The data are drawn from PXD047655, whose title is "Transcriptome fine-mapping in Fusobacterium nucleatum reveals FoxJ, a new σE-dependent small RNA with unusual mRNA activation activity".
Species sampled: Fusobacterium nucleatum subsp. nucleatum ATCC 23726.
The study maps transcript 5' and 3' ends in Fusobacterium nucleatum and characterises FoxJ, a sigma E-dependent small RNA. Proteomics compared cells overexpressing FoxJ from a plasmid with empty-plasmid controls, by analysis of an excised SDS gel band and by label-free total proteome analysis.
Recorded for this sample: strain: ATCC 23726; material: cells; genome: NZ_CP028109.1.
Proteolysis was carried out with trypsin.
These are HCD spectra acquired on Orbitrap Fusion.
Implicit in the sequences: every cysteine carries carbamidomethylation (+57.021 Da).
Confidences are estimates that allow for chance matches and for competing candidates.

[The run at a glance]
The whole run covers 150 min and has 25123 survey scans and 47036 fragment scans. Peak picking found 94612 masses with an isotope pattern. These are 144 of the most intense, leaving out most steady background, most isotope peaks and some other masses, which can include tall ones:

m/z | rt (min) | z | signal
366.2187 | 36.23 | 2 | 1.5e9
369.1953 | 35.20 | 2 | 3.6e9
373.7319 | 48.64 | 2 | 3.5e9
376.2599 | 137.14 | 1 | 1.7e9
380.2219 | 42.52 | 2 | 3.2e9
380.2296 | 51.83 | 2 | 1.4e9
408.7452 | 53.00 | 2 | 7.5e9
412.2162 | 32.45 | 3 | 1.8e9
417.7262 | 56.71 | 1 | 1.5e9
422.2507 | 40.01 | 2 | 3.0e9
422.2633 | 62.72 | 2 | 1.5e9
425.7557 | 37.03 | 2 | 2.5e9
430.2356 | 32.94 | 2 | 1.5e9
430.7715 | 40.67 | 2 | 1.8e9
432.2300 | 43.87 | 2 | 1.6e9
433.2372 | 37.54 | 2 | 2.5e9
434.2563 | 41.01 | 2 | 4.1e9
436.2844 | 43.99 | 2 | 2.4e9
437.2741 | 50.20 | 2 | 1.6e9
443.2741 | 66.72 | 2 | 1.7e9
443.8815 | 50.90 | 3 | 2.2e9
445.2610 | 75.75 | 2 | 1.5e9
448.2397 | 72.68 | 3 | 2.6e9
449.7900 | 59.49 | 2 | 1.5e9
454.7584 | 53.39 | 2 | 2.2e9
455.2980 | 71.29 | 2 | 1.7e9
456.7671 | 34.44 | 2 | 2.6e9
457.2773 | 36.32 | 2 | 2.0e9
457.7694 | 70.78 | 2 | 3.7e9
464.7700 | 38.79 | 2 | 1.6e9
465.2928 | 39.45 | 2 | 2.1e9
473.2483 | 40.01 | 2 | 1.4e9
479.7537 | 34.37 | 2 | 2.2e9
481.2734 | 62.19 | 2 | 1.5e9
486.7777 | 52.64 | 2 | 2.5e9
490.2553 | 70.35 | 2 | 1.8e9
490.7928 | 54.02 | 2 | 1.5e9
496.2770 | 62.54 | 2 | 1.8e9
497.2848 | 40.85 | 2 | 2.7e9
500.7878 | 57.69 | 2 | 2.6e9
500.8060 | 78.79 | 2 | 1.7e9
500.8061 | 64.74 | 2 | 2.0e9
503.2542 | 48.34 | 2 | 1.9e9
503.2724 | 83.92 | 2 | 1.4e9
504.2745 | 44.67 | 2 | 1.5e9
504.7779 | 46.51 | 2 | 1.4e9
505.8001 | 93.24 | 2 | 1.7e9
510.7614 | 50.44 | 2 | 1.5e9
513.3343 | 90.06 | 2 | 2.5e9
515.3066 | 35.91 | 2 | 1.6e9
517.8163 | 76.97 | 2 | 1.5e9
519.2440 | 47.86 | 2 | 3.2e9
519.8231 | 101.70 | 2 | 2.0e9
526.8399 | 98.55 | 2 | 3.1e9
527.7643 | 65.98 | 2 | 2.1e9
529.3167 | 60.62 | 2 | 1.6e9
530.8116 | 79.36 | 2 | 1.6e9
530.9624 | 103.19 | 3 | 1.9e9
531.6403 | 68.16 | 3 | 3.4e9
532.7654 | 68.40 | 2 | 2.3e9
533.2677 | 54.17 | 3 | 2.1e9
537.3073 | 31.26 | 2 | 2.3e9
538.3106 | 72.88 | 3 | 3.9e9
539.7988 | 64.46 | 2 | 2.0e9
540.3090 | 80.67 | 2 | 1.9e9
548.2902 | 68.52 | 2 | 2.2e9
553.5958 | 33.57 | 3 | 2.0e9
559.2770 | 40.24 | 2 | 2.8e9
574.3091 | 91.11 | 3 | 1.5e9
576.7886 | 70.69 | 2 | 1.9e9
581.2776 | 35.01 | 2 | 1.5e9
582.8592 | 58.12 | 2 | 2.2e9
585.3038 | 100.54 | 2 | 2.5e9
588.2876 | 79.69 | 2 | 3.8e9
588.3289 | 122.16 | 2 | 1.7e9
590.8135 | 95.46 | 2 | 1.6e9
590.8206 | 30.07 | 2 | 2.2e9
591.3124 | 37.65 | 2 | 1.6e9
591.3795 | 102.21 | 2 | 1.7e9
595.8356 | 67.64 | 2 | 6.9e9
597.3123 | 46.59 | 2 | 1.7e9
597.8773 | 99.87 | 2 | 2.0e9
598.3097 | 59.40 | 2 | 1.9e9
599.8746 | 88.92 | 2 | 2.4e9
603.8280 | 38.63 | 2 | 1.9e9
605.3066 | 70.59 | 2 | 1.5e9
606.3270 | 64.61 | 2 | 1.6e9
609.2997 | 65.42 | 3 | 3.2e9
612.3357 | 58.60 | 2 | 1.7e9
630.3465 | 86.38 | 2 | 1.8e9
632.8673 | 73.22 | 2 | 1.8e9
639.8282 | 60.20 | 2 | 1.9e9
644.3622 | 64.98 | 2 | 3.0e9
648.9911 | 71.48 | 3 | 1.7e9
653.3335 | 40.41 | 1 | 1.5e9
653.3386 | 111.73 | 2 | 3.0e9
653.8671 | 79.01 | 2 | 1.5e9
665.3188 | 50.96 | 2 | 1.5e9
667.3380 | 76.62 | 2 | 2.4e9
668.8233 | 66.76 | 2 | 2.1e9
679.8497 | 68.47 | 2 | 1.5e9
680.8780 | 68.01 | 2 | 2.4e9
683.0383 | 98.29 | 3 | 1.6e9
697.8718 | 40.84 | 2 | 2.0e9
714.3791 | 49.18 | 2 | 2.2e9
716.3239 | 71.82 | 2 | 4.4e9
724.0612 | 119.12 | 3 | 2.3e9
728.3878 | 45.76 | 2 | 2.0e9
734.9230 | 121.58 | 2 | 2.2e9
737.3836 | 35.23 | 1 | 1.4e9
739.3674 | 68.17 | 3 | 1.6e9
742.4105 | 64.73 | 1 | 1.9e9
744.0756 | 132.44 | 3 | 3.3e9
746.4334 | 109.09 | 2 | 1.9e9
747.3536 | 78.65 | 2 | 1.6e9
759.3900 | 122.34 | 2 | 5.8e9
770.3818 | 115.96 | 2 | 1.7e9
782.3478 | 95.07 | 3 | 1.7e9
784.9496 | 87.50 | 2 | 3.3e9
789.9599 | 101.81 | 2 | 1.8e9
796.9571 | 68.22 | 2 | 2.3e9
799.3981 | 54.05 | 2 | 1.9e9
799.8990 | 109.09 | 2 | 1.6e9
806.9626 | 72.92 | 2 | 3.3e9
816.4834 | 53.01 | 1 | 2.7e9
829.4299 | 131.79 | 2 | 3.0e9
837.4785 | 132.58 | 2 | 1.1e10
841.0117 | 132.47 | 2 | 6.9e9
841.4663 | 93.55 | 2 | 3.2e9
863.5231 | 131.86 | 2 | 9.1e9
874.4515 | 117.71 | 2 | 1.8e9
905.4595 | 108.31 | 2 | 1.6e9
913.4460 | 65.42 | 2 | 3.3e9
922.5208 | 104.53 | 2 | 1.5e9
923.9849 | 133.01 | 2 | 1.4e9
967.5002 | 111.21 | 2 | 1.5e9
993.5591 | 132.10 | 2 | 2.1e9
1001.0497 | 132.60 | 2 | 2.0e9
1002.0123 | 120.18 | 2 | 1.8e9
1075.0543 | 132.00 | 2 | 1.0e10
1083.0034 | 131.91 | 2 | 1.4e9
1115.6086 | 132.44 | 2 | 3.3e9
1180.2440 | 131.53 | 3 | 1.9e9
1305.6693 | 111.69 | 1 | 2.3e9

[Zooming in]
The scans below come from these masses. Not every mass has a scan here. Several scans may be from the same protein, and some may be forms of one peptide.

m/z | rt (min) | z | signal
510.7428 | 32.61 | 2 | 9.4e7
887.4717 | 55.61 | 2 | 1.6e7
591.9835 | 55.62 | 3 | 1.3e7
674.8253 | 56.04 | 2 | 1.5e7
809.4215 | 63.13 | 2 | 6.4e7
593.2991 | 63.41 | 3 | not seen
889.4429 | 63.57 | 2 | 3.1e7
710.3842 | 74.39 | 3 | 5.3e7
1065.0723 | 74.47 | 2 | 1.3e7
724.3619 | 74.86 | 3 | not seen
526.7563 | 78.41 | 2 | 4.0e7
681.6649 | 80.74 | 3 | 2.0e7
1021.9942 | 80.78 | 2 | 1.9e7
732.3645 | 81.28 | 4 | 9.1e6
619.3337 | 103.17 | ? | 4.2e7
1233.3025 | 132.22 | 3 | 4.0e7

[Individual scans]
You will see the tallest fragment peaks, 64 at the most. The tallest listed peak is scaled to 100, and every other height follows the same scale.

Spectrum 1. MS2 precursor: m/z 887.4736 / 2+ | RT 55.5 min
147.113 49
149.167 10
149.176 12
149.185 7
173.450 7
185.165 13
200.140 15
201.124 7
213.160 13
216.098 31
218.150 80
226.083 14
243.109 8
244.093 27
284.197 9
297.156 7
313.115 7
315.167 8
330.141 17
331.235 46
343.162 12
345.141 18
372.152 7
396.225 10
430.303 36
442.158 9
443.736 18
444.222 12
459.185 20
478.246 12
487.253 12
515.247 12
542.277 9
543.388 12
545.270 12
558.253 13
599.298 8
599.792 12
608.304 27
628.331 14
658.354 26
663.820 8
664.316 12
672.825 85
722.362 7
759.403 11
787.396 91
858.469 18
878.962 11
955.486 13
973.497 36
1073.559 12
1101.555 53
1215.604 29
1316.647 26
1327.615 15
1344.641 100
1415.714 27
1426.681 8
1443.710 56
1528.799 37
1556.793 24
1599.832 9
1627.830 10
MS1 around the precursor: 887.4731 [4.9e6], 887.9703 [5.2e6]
Candidate peptides:
1. RTGETLEVSQNEVIAK | 99%
From: Proline--tRNA ligase (proS, Q8RIE2)
Peaks accounted for:
147.11 → y1
218.15 → y2
331.24 → y3
430.30 → y4
444.22 → b4
545.27 → b5
658.35 → b6
787.40 → b7
443.74 → b8²⁺
973.50 → b9
487.25 → b9²⁺
1101.56 → b10
1215.60 → b11
608.30 → b11²⁺
1344.64 → b12
672.83 → b12²⁺
1443.71 → b13
722.36 → b13²⁺
1556.79 → b14
1627.83 → b15
200.14 → y2-H2O
201.12 → y2-NH3
1599.83 → y15-H2O
955.49 → b9-H2O
478.25 → b9-H2O²⁺
542.28 → b10-H2O²⁺
599.30 → b11-H2O²⁺
599.79 → b11-NH3²⁺
1327.62 → b12-NH3
663.82 → b12-H2O²⁺
664.32 → b12-NH3²⁺
1426.68 → b13-NH3
759.40 → a7
1073.56 → a10
1316.65 → a12
1415.71 → a13
1528.80 → a14
878.96 → parent-NH3²⁺
185.17 → int VI-CO
213.16 → int VI
216.10 → int SQ
226.08 → int NE-H2O
243.11 → int QN
244.09 → int NE
284.20 → int VIA
297.16 → int VSQ-H2O
315.17 → int VSQ
330.14 → int SQN
343.16 → int NEV
372.15 → int QNE
459.19 → int SQNE

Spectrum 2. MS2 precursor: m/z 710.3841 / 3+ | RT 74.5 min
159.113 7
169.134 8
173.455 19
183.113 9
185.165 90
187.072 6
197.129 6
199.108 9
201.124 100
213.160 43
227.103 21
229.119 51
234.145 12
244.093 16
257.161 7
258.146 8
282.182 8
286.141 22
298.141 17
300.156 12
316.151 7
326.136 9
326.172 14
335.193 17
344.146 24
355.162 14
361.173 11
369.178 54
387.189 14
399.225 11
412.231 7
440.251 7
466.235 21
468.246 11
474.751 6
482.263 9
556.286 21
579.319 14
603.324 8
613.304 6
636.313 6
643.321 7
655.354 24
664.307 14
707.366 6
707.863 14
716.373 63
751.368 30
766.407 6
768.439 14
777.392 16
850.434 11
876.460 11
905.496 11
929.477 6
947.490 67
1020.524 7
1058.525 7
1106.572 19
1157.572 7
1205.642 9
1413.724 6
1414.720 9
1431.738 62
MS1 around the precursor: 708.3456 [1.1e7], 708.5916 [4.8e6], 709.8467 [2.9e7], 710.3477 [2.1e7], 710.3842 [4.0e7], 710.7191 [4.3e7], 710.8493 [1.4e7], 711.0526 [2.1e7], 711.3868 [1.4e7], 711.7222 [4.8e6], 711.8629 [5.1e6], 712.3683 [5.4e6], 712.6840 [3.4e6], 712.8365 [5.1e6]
Candidate peptides:
1. IVADLSVPEVSNHIVGSHQK | 99%
From: Proline--tRNA ligase (proS, Q8RIE2)
Peaks accounted for:
412.23 → y3
556.29 → y5
655.35 → y6
768.44 → y7
905.50 → y8
1106.57 → y10
1205.64 → y11
603.32 → y11²⁺
1431.74 → y13
716.37 → y13²⁺
213.16 → b2
399.23 → b4
257.16 → y2-H2O
258.15 → y2-NH3
1413.72 → y13-H2O
1414.72 → y13-NH3
707.37 → y13-H2O²⁺
707.86 → y13-NH3²⁺
185.17 → a2
286.14 → int VAD
298.14 → int DLS-H2O
300.16 → int ADL
316.15 → int DLS
326.17 → int VPE
387.19 → int ADLS
664.31 → int PEVSNH
Apparently also in the isolation window: DLDQPVGDIMTSK [z=2] - b2 229.12, y2 234.15, y3 335.19, b3 344.15, y4 466.24, y5 579.32, y7 751.37, y8 850.43, y9 947.49

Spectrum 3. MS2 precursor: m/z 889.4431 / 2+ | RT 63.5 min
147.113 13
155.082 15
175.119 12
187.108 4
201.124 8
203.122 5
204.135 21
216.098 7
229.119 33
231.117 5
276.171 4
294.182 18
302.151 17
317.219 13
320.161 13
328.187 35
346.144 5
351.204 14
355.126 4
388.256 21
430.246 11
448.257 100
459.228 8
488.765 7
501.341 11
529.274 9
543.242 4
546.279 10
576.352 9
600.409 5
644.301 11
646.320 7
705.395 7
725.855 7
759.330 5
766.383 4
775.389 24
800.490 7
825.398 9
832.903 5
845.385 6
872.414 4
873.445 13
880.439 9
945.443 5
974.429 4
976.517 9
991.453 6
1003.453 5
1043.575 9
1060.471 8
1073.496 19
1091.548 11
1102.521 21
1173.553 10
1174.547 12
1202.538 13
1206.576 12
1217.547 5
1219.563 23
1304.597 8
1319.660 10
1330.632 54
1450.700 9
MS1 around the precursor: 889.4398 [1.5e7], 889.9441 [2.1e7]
Candidate peptides:
1. IDVMLDDRDEKPGFK | 99%
From: Proline--tRNA ligase (proS, Q8RIE2)
Peaks accounted for:
147.11 → y1
294.18 → y2
351.20 → y3
448.26 → y4
576.35 → y5
705.40 → y6
976.52 → y8
488.77 → y8²⁺
1091.55 → y9
546.28 → y9²⁺
1206.58 → y10
1319.66 → y11
1450.70 → y12
725.86 → y12²⁺
775.39 → y13²⁺
832.90 → y14²⁺
229.12 → b2
328.19 → b3
459.23 → b4
1073.50 → b9
1202.54 → b10
1330.63 → b11
276.17 → y2-H2O
430.25 → y4-H2O
766.38 → y13-H2O²⁺
201.12 → a2
1174.55 → a10
880.44 → parent-H2O²⁺
155.08 → int PG
203.12 → int VM-CO
231.12 → int VM
302.15 → int PGF
346.14 → int DVM
529.27 → int RDEK
Apparently also in the isolation window: SSNTDTQNQAEVIALGK [z=2] - y2 204.14, y3 317.22, y4 388.26, y5 501.34, y6 600.41, y8 800.49

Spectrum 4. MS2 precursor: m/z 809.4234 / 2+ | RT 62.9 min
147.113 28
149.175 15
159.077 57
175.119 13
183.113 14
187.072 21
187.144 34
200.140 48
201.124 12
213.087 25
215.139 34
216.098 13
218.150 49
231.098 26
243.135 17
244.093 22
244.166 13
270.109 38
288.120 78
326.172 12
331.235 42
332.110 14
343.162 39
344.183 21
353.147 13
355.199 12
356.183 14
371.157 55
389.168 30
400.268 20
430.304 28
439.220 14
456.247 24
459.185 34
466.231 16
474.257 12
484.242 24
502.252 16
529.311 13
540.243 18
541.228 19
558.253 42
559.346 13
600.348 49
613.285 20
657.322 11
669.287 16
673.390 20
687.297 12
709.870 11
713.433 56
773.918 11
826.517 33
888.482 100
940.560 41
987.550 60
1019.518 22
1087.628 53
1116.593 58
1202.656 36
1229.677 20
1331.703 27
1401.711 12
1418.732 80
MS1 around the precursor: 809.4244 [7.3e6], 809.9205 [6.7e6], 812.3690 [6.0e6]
Compared with scan 1, the neutral mass is about 156.10 Da lighter. The peaks in common include scan 1's y1, y2, y3 and y4. Moved by the same mass: that scan's b4 to 288.12 (b3 here), b5 to 389.17 (b4 here), b6 to 502.25 (b5 here).
Candidate peptides:
1. TGETLEVSQNEVIAK | 99%
From: Proline--tRNA ligase (proS, Q8RIE2)
Peaks accounted for:
147.11 → y1
218.15 → y2
331.24 → y3
430.30 → y4
559.35 → y5
673.39 → y6
888.48 → y8
987.55 → y9
1116.59 → y10
1229.68 → y11
159.08 → b2
288.12 → b3
389.17 → b4
502.25 → b5
200.14 → y2-H2O
201.12 → y2-NH3
270.11 → b3-H2O
371.16 → b4-H2O
484.24 → b5-H2O
613.29 → b6-H2O
474.26 → a5
187.07 → int GE
187.14 → int TL-CO
213.09 → int ET-H2O
215.14 → int TL
216.10 → int SQ
231.10 → int ET
243.14 → int LE
244.09 → int NE
326.17 → int ETL-H2O
343.16 → int NEV
344.18 → int ETL
456.25 → int NEVI
459.19 → int SQNE

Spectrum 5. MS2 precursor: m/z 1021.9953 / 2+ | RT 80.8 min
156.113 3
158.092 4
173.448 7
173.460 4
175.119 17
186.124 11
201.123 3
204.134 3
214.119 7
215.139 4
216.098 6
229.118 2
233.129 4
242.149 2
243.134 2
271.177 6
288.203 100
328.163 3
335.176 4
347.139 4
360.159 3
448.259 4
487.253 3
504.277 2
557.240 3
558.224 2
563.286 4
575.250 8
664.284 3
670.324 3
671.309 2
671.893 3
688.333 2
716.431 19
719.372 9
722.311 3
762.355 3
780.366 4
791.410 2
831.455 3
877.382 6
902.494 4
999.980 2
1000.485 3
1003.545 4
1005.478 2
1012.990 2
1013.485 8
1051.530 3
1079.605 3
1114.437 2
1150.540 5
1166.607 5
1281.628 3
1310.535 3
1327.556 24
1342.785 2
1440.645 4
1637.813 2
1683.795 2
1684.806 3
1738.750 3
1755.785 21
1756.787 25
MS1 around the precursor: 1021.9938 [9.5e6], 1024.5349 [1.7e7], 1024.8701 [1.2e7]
Candidate peptides:
1. NVNYDRDYTADIVTDIR | 99%
From: Proline--tRNA ligase (proS, Q8RIE2)
Peaks accounted for:
175.12 → y1
288.20 → y2
504.28 → y4
716.43 → y6
831.46 → y7
902.49 → y8
1003.55 → y9
1166.61 → y10
1281.63 → y11
719.37 → y12²⁺
214.12 → b2
328.16 → b3
762.36 → b6
877.38 → b7
1327.56 → b11
664.28 → b11²⁺
1440.65 → b12
1755.79 → b15
158.09 → y1-NH3
271.18 → y2-NH3
487.25 → y4-NH3
1310.54 → b11-NH3
1738.75 → b15-NH3
186.12 → a2
1012.99 → parent-H2O²⁺
1013.49 → parent-NH3²⁺
201.12 → int VT
229.12 → int DI
1756.79 → b15+i

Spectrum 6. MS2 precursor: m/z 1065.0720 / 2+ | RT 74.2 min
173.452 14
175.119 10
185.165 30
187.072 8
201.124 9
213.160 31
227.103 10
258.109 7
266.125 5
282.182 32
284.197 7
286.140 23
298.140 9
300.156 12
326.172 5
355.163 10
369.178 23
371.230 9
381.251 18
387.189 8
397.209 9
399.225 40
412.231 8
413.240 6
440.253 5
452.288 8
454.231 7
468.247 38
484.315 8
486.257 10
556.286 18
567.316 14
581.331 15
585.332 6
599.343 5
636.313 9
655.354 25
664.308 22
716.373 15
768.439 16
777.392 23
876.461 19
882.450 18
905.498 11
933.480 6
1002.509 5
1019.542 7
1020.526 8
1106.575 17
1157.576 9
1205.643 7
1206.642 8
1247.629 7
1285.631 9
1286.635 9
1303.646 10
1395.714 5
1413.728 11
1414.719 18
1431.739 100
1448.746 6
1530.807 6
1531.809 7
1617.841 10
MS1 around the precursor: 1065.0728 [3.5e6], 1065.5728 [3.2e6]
The same neutral mass as scan 2, at another charge and at about the same time. Shared peaks include scan 2's y5, y6, y7, y8, y10, y11, y13 and y13²⁺.
Candidate peptides:
1. IVADLSVPEVSNHIVGSHQK | 99%
From: Proline--tRNA ligase (proS, Q8RIE2)
Peaks accounted for:
412.23 → y3
556.29 → y5
655.35 → y6
768.44 → y7
905.50 → y8
1019.54 → y9
1106.58 → y10
1205.64 → y11
1431.74 → y13
716.37 → y13²⁺
1530.81 → y14
1617.84 → y15
213.16 → b2
284.20 → b3
399.23 → b4
599.34 → b6
1002.51 → y9-NH3
1413.73 → y13-H2O
1414.72 → y13-NH3
581.33 → b6-H2O
1206.64 → b12-H2O
185.17 → a2
371.23 → a4
187.07 → int AD
201.12 → int LS
227.10 → int PE
266.13 → int HQ
286.14 → int VAD
300.16 → int ADL
326.17 → int VPE
387.19 → int ADLS
664.31 → int PEVSNH
1531.81 → y14+i

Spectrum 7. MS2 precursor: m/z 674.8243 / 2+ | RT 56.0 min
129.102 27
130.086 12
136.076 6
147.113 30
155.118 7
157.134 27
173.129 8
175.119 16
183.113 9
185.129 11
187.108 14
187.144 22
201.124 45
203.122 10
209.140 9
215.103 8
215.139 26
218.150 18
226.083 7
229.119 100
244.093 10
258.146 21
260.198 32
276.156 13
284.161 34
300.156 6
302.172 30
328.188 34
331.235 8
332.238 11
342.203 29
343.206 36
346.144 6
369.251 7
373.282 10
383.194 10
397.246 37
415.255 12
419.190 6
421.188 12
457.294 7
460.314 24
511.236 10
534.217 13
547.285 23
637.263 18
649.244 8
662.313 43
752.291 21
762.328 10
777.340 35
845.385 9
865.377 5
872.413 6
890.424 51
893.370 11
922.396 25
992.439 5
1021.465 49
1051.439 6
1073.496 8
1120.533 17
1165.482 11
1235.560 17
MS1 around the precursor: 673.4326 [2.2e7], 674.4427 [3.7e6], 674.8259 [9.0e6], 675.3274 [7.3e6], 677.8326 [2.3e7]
Relative to scan 3, the neutral mass is about 429.24 Da lighter. Recurring here: that scan's b2, b3, b9 and y1. Moved by the same mass: that scan's y6 to 276.16 (y2 here), y8 to 547.29 (y4 here), y9 to 662.31 (y5 here), y10 to 777.34 (y6 here), y11 to 890.42 (y7 here).
Candidate peptides:
1. IDVMLDDRDEK | 99%
From: Proline--tRNA ligase (proS, Q8RIE2)
Peaks accounted for:
147.11 → y1
276.16 → y2
547.29 → y4
662.31 → y5
777.34 → y6
890.42 → y7
1021.47 → y8
511.24 → y8²⁺
1120.53 → y9
1235.56 → y10
229.12 → b2
328.19 → b3
1073.50 → b9
129.10 → y1-H2O
130.09 → y1-NH3
258.15 → y2-H2O
872.41 → y7-H2O
201.12 → a2
187.11 → int DV-CO
215.10 → int DV
346.14 → int DVM

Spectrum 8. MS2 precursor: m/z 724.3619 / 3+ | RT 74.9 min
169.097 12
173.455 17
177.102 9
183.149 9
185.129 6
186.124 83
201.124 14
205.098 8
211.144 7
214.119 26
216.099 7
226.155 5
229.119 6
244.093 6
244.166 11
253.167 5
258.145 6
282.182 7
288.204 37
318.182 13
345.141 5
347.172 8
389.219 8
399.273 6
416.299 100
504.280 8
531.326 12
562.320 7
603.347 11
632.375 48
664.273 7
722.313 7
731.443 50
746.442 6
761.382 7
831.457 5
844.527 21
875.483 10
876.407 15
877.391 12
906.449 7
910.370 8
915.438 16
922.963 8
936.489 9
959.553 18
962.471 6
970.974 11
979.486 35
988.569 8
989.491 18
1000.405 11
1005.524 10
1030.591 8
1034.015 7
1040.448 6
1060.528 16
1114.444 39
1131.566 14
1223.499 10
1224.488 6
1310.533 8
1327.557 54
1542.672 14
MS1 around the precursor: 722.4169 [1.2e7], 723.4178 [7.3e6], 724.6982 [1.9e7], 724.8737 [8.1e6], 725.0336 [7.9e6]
Relative to scan 5, the neutral mass is about 128.09 Da heavier. Recurring here: scan 5's b2 and b11. Moved by the same mass: that scan's y2 to 416.30 (y3 here), y4 to 632.38 (y5 here), y6 to 844.53 (y7 here), y7 to 959.55 (y8 here), y8 to 1030.59 (y9 here).
Candidate peptides:
1. NVNYDRDYTADIVTDIRK | 99%
From: Proline--tRNA ligase (proS, Q8RIE2)
Peaks accounted for:
416.30 → y3
531.33 → y4
632.38 → y5
731.44 → y6
844.53 → y7
959.55 → y8
1030.59 → y9
979.49 → y16²⁺
214.12 → b2
1040.45 → b8
1327.56 → b11
399.27 → y3-NH3
970.97 → y16-NH3²⁺
1310.53 → b11-NH3
186.12 → a2
201.12 → int VT
229.12 → int DI
Apparently also in the isolation window: GFIAALDQSGGSTPK [z=2] - b2 205.10, y2 244.17, b3 318.18, b4 389.22, y8 761.38, y9 876.41, y10 989.49, y11 1060.53, y12 1131.57

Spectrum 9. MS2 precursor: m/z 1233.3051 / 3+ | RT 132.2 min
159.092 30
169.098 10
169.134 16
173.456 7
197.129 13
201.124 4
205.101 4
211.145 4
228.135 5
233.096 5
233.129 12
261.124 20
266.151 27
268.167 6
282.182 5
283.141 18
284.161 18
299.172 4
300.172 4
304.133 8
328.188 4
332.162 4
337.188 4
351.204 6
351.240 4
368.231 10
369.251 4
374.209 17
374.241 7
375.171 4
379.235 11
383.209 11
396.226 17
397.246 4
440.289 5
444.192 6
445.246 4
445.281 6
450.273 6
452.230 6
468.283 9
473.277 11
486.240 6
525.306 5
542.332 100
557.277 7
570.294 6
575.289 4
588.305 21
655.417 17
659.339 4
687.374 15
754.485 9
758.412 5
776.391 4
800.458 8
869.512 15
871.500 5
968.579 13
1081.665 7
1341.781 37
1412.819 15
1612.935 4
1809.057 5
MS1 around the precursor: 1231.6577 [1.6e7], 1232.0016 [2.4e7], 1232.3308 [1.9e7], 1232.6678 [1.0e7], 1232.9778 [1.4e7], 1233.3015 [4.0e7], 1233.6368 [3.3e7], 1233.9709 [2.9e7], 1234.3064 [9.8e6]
Candidate peptides:
1. TMAASIEQNNDEN[+0.9840]GIIWPVSIAPYIVDVIPANIK at M+1 | 40%
2. TMAASIEQNNDENGIIWPVSIAPYIVDVIPANIK at M+2 | 30%
3. TMAASIEQNN[+0.9840]DENGIIWPVSIAPYIVDVIPANIK at M+1 | 5%
4. TMAASIEQN[+0.9840]NDENGIIWPVSIAPYIVDVIPANIK at M+1 | 5%
Deamidation and a 13C precursor both add about 1 Da.
From: Proline--tRNA ligase (proS, Q8RIE2)
Peaks accounted for (first sequence):
374.24 → y3
445.28 → y4
542.33 → y5
655.42 → y6
754.49 → y7
869.51 → y8
968.58 → y9
1081.67 → y10
1341.78 → y12
1412.82 → y13
1612.94 → y15
1809.06 → y17
233.10 → b2
304.13 → b3
375.17 → b4
575.29 → b6
525.31 → y5-NH3
444.19 → b5-H2O
557.28 → b6-H2O
205.10 → a2
169.10 → int AP
169.13 → int PV-CO
197.13 → int PV
201.12 → int SI
211.15 → int IP
228.14 → int NI
233.13 → int PY-CO
261.12 → int PY
266.15 → int PVS-H2O
282.18 → int IAP
283.14 → int PAN
284.16 → int PVS
299.17 → int ANI
300.17 → int IW
328.19 → int IVD
332.16 → int APY
374.21 → int PYI
383.21 → int WPV
396.23 → int IPAN
397.25 → int PVSI
445.25 → int IAPY
468.28 → int PVSIA
473.28 → int PYIV
588.31 → int PYIVD
687.37 → int PYIVDV
159.09 → W immonium

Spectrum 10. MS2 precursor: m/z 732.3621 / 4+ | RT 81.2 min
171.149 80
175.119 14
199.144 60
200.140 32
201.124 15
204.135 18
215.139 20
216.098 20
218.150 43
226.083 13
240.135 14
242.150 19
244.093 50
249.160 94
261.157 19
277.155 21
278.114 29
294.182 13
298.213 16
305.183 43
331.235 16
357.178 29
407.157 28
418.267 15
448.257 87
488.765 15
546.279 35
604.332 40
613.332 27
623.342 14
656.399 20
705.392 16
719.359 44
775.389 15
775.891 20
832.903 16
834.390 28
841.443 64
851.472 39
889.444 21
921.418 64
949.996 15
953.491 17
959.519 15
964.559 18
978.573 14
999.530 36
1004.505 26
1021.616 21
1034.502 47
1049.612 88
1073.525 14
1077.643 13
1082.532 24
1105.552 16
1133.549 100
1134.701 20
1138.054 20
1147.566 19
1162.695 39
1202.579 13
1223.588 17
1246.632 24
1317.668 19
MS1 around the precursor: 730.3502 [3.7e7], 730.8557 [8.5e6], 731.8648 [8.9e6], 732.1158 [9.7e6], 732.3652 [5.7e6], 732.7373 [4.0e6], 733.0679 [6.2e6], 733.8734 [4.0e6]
Candidate peptides:
1. IYNELEEEKIDVMLDDRDEKPGFK at M+1 | 35%
2. IYN[+0.9840]ELQEEKIDVMLDDRDEKPGFK at M+1 | 30%
3. IYNELQEEKIDVMLDDRDEKPGFK at M+2 | 10%
4. IYNELQ[+0.9840]EEKIDVMLDDRDEKPGFK at M+1 | 10%
Peaks accounted for (first sequence):
294.18 → y2
448.26 → y4
705.39 → y6
488.77 → y8²⁺
546.28 → y9²⁺
775.39 → y13²⁺
832.90 → y14²⁺
889.44 → y15²⁺
953.49 → y16²⁺
1082.53 → y18²⁺
277.16 → b2
1138.05 → y19-H2O²⁺
249.16 → a2
357.18 → int NEL
407.16 → int YNE
775.89 → y13²⁺+i

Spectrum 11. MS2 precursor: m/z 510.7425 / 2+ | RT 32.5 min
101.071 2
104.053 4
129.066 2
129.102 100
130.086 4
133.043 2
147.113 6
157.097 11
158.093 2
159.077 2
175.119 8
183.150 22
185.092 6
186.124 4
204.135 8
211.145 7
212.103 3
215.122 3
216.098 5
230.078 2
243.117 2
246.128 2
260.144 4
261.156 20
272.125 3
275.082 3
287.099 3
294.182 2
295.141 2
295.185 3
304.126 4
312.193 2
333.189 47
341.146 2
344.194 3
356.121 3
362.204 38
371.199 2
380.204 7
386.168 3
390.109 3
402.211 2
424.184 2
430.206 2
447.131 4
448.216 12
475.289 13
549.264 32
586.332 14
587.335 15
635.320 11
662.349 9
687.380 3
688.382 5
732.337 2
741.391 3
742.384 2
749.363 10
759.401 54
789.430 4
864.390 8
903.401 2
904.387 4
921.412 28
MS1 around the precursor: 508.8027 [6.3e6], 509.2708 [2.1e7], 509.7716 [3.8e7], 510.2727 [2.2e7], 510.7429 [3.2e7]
Candidate peptides:
1. VGDNCITGGK | 99%
From: Proline--tRNA ligase (proS, Q8RIE2)
Peaks accounted for:
147.11 → y1
204.14 → y2
261.16 → y3
362.20 → y4
475.29 → y5
635.32 → y6
749.36 → y7
864.39 → y8
921.41 → y9
157.10 → b2
272.13 → b3
386.17 → b4
130.09 → y1-NH3
186.12 → y2-H2O
344.19 → y4-H2O
732.34 → y7-NH3
424.18 → y8-NH3²⁺
903.40 → y9-H2O
904.39 → y9-NH3
129.10 → a2
159.08 → int TG
216.10 → int TGG
230.08 → int DN
275.08 → int NC
287.10 → int GDN
390.11 → int DNC
447.13 → int GDNC
133.04 → C(cam) immonium

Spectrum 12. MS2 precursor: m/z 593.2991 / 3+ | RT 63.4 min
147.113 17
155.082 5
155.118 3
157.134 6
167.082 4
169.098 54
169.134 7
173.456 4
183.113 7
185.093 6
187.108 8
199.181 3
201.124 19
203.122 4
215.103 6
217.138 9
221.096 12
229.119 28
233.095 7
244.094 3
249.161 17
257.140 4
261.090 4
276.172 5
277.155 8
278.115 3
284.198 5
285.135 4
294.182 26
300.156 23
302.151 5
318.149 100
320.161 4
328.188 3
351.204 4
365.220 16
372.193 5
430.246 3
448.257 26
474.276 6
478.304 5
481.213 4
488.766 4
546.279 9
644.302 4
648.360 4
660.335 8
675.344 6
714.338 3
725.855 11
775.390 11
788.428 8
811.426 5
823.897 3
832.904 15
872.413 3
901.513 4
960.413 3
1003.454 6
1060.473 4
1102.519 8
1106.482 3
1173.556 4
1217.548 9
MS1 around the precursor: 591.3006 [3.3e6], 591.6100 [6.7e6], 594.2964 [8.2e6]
Same neutral mass as scan 3, in a different charge state and at about the same time. The peaks in common include that scan's y2, y3, y4, y8²⁺, y9²⁺, y12²⁺, y13²⁺ and y14²⁺.
Candidate peptides:
1. IDVMLDDRDEKPGFK | 99%
From: Proline--tRNA ligase (proS, Q8RIE2)
Peaks accounted for:
147.11 → y1
294.18 → y2
351.20 → y3
448.26 → y4
488.77 → y8²⁺
546.28 → y9²⁺
660.34 → y11²⁺
725.86 → y12²⁺
775.39 → y13²⁺
832.90 → y14²⁺
229.12 → b2
328.19 → b3
276.17 → y2-H2O
277.16 → y2-NH3
430.25 → y4-H2O
823.90 → y14-H2O²⁺
201.12 → a2
302.15 → int PGF

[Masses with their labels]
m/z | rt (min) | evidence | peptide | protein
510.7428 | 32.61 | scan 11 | VGDNCITGGK | proS
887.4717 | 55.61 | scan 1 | RTGETLEVSQNEVIAK | proS
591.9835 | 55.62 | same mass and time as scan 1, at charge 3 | RTGETLEVSQNEVIAK | proS
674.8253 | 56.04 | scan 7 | IDVMLDDRDEK | proS
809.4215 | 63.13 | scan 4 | TGETLEVSQNEVIAK | proS
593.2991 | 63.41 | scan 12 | IDVMLDDRDEKPGFK | proS
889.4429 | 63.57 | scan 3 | IDVMLDDRDEKPGFK | proS
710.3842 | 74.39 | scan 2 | IVADLSVPEVSNHIVGSHQK | proS
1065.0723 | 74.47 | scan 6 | IVADLSVPEVSNHIVGSHQK | proS
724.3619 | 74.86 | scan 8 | NVNYDRDYTADIVTDIRK | proS
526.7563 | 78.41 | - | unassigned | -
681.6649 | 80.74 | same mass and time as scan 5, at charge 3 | NVNYDRDYTADIVTDIR | proS
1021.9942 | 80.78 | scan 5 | NVNYDRDYTADIVTDIR | proS
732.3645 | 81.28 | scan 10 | IYNELEEEKIDVMLDDRDEKPGFK at M+1 (only a guess) | -
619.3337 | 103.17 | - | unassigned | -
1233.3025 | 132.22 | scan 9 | TMAASIEQNNDEN[+0.9840]GIIWPVSIAPYIVDVIPANIK at M+1 (uncertain) | proS

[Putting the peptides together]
- Scans 1, 2, 3, 4, 5, 6, 7, 8, 9, 11 and 12: 9 peptides of Proline--tRNA ligase (proS, Q8RIE2). These scans cover residues 344-363, 369-386, 389-398, 447-480, 500-514 and 544-559 of its 567 residues.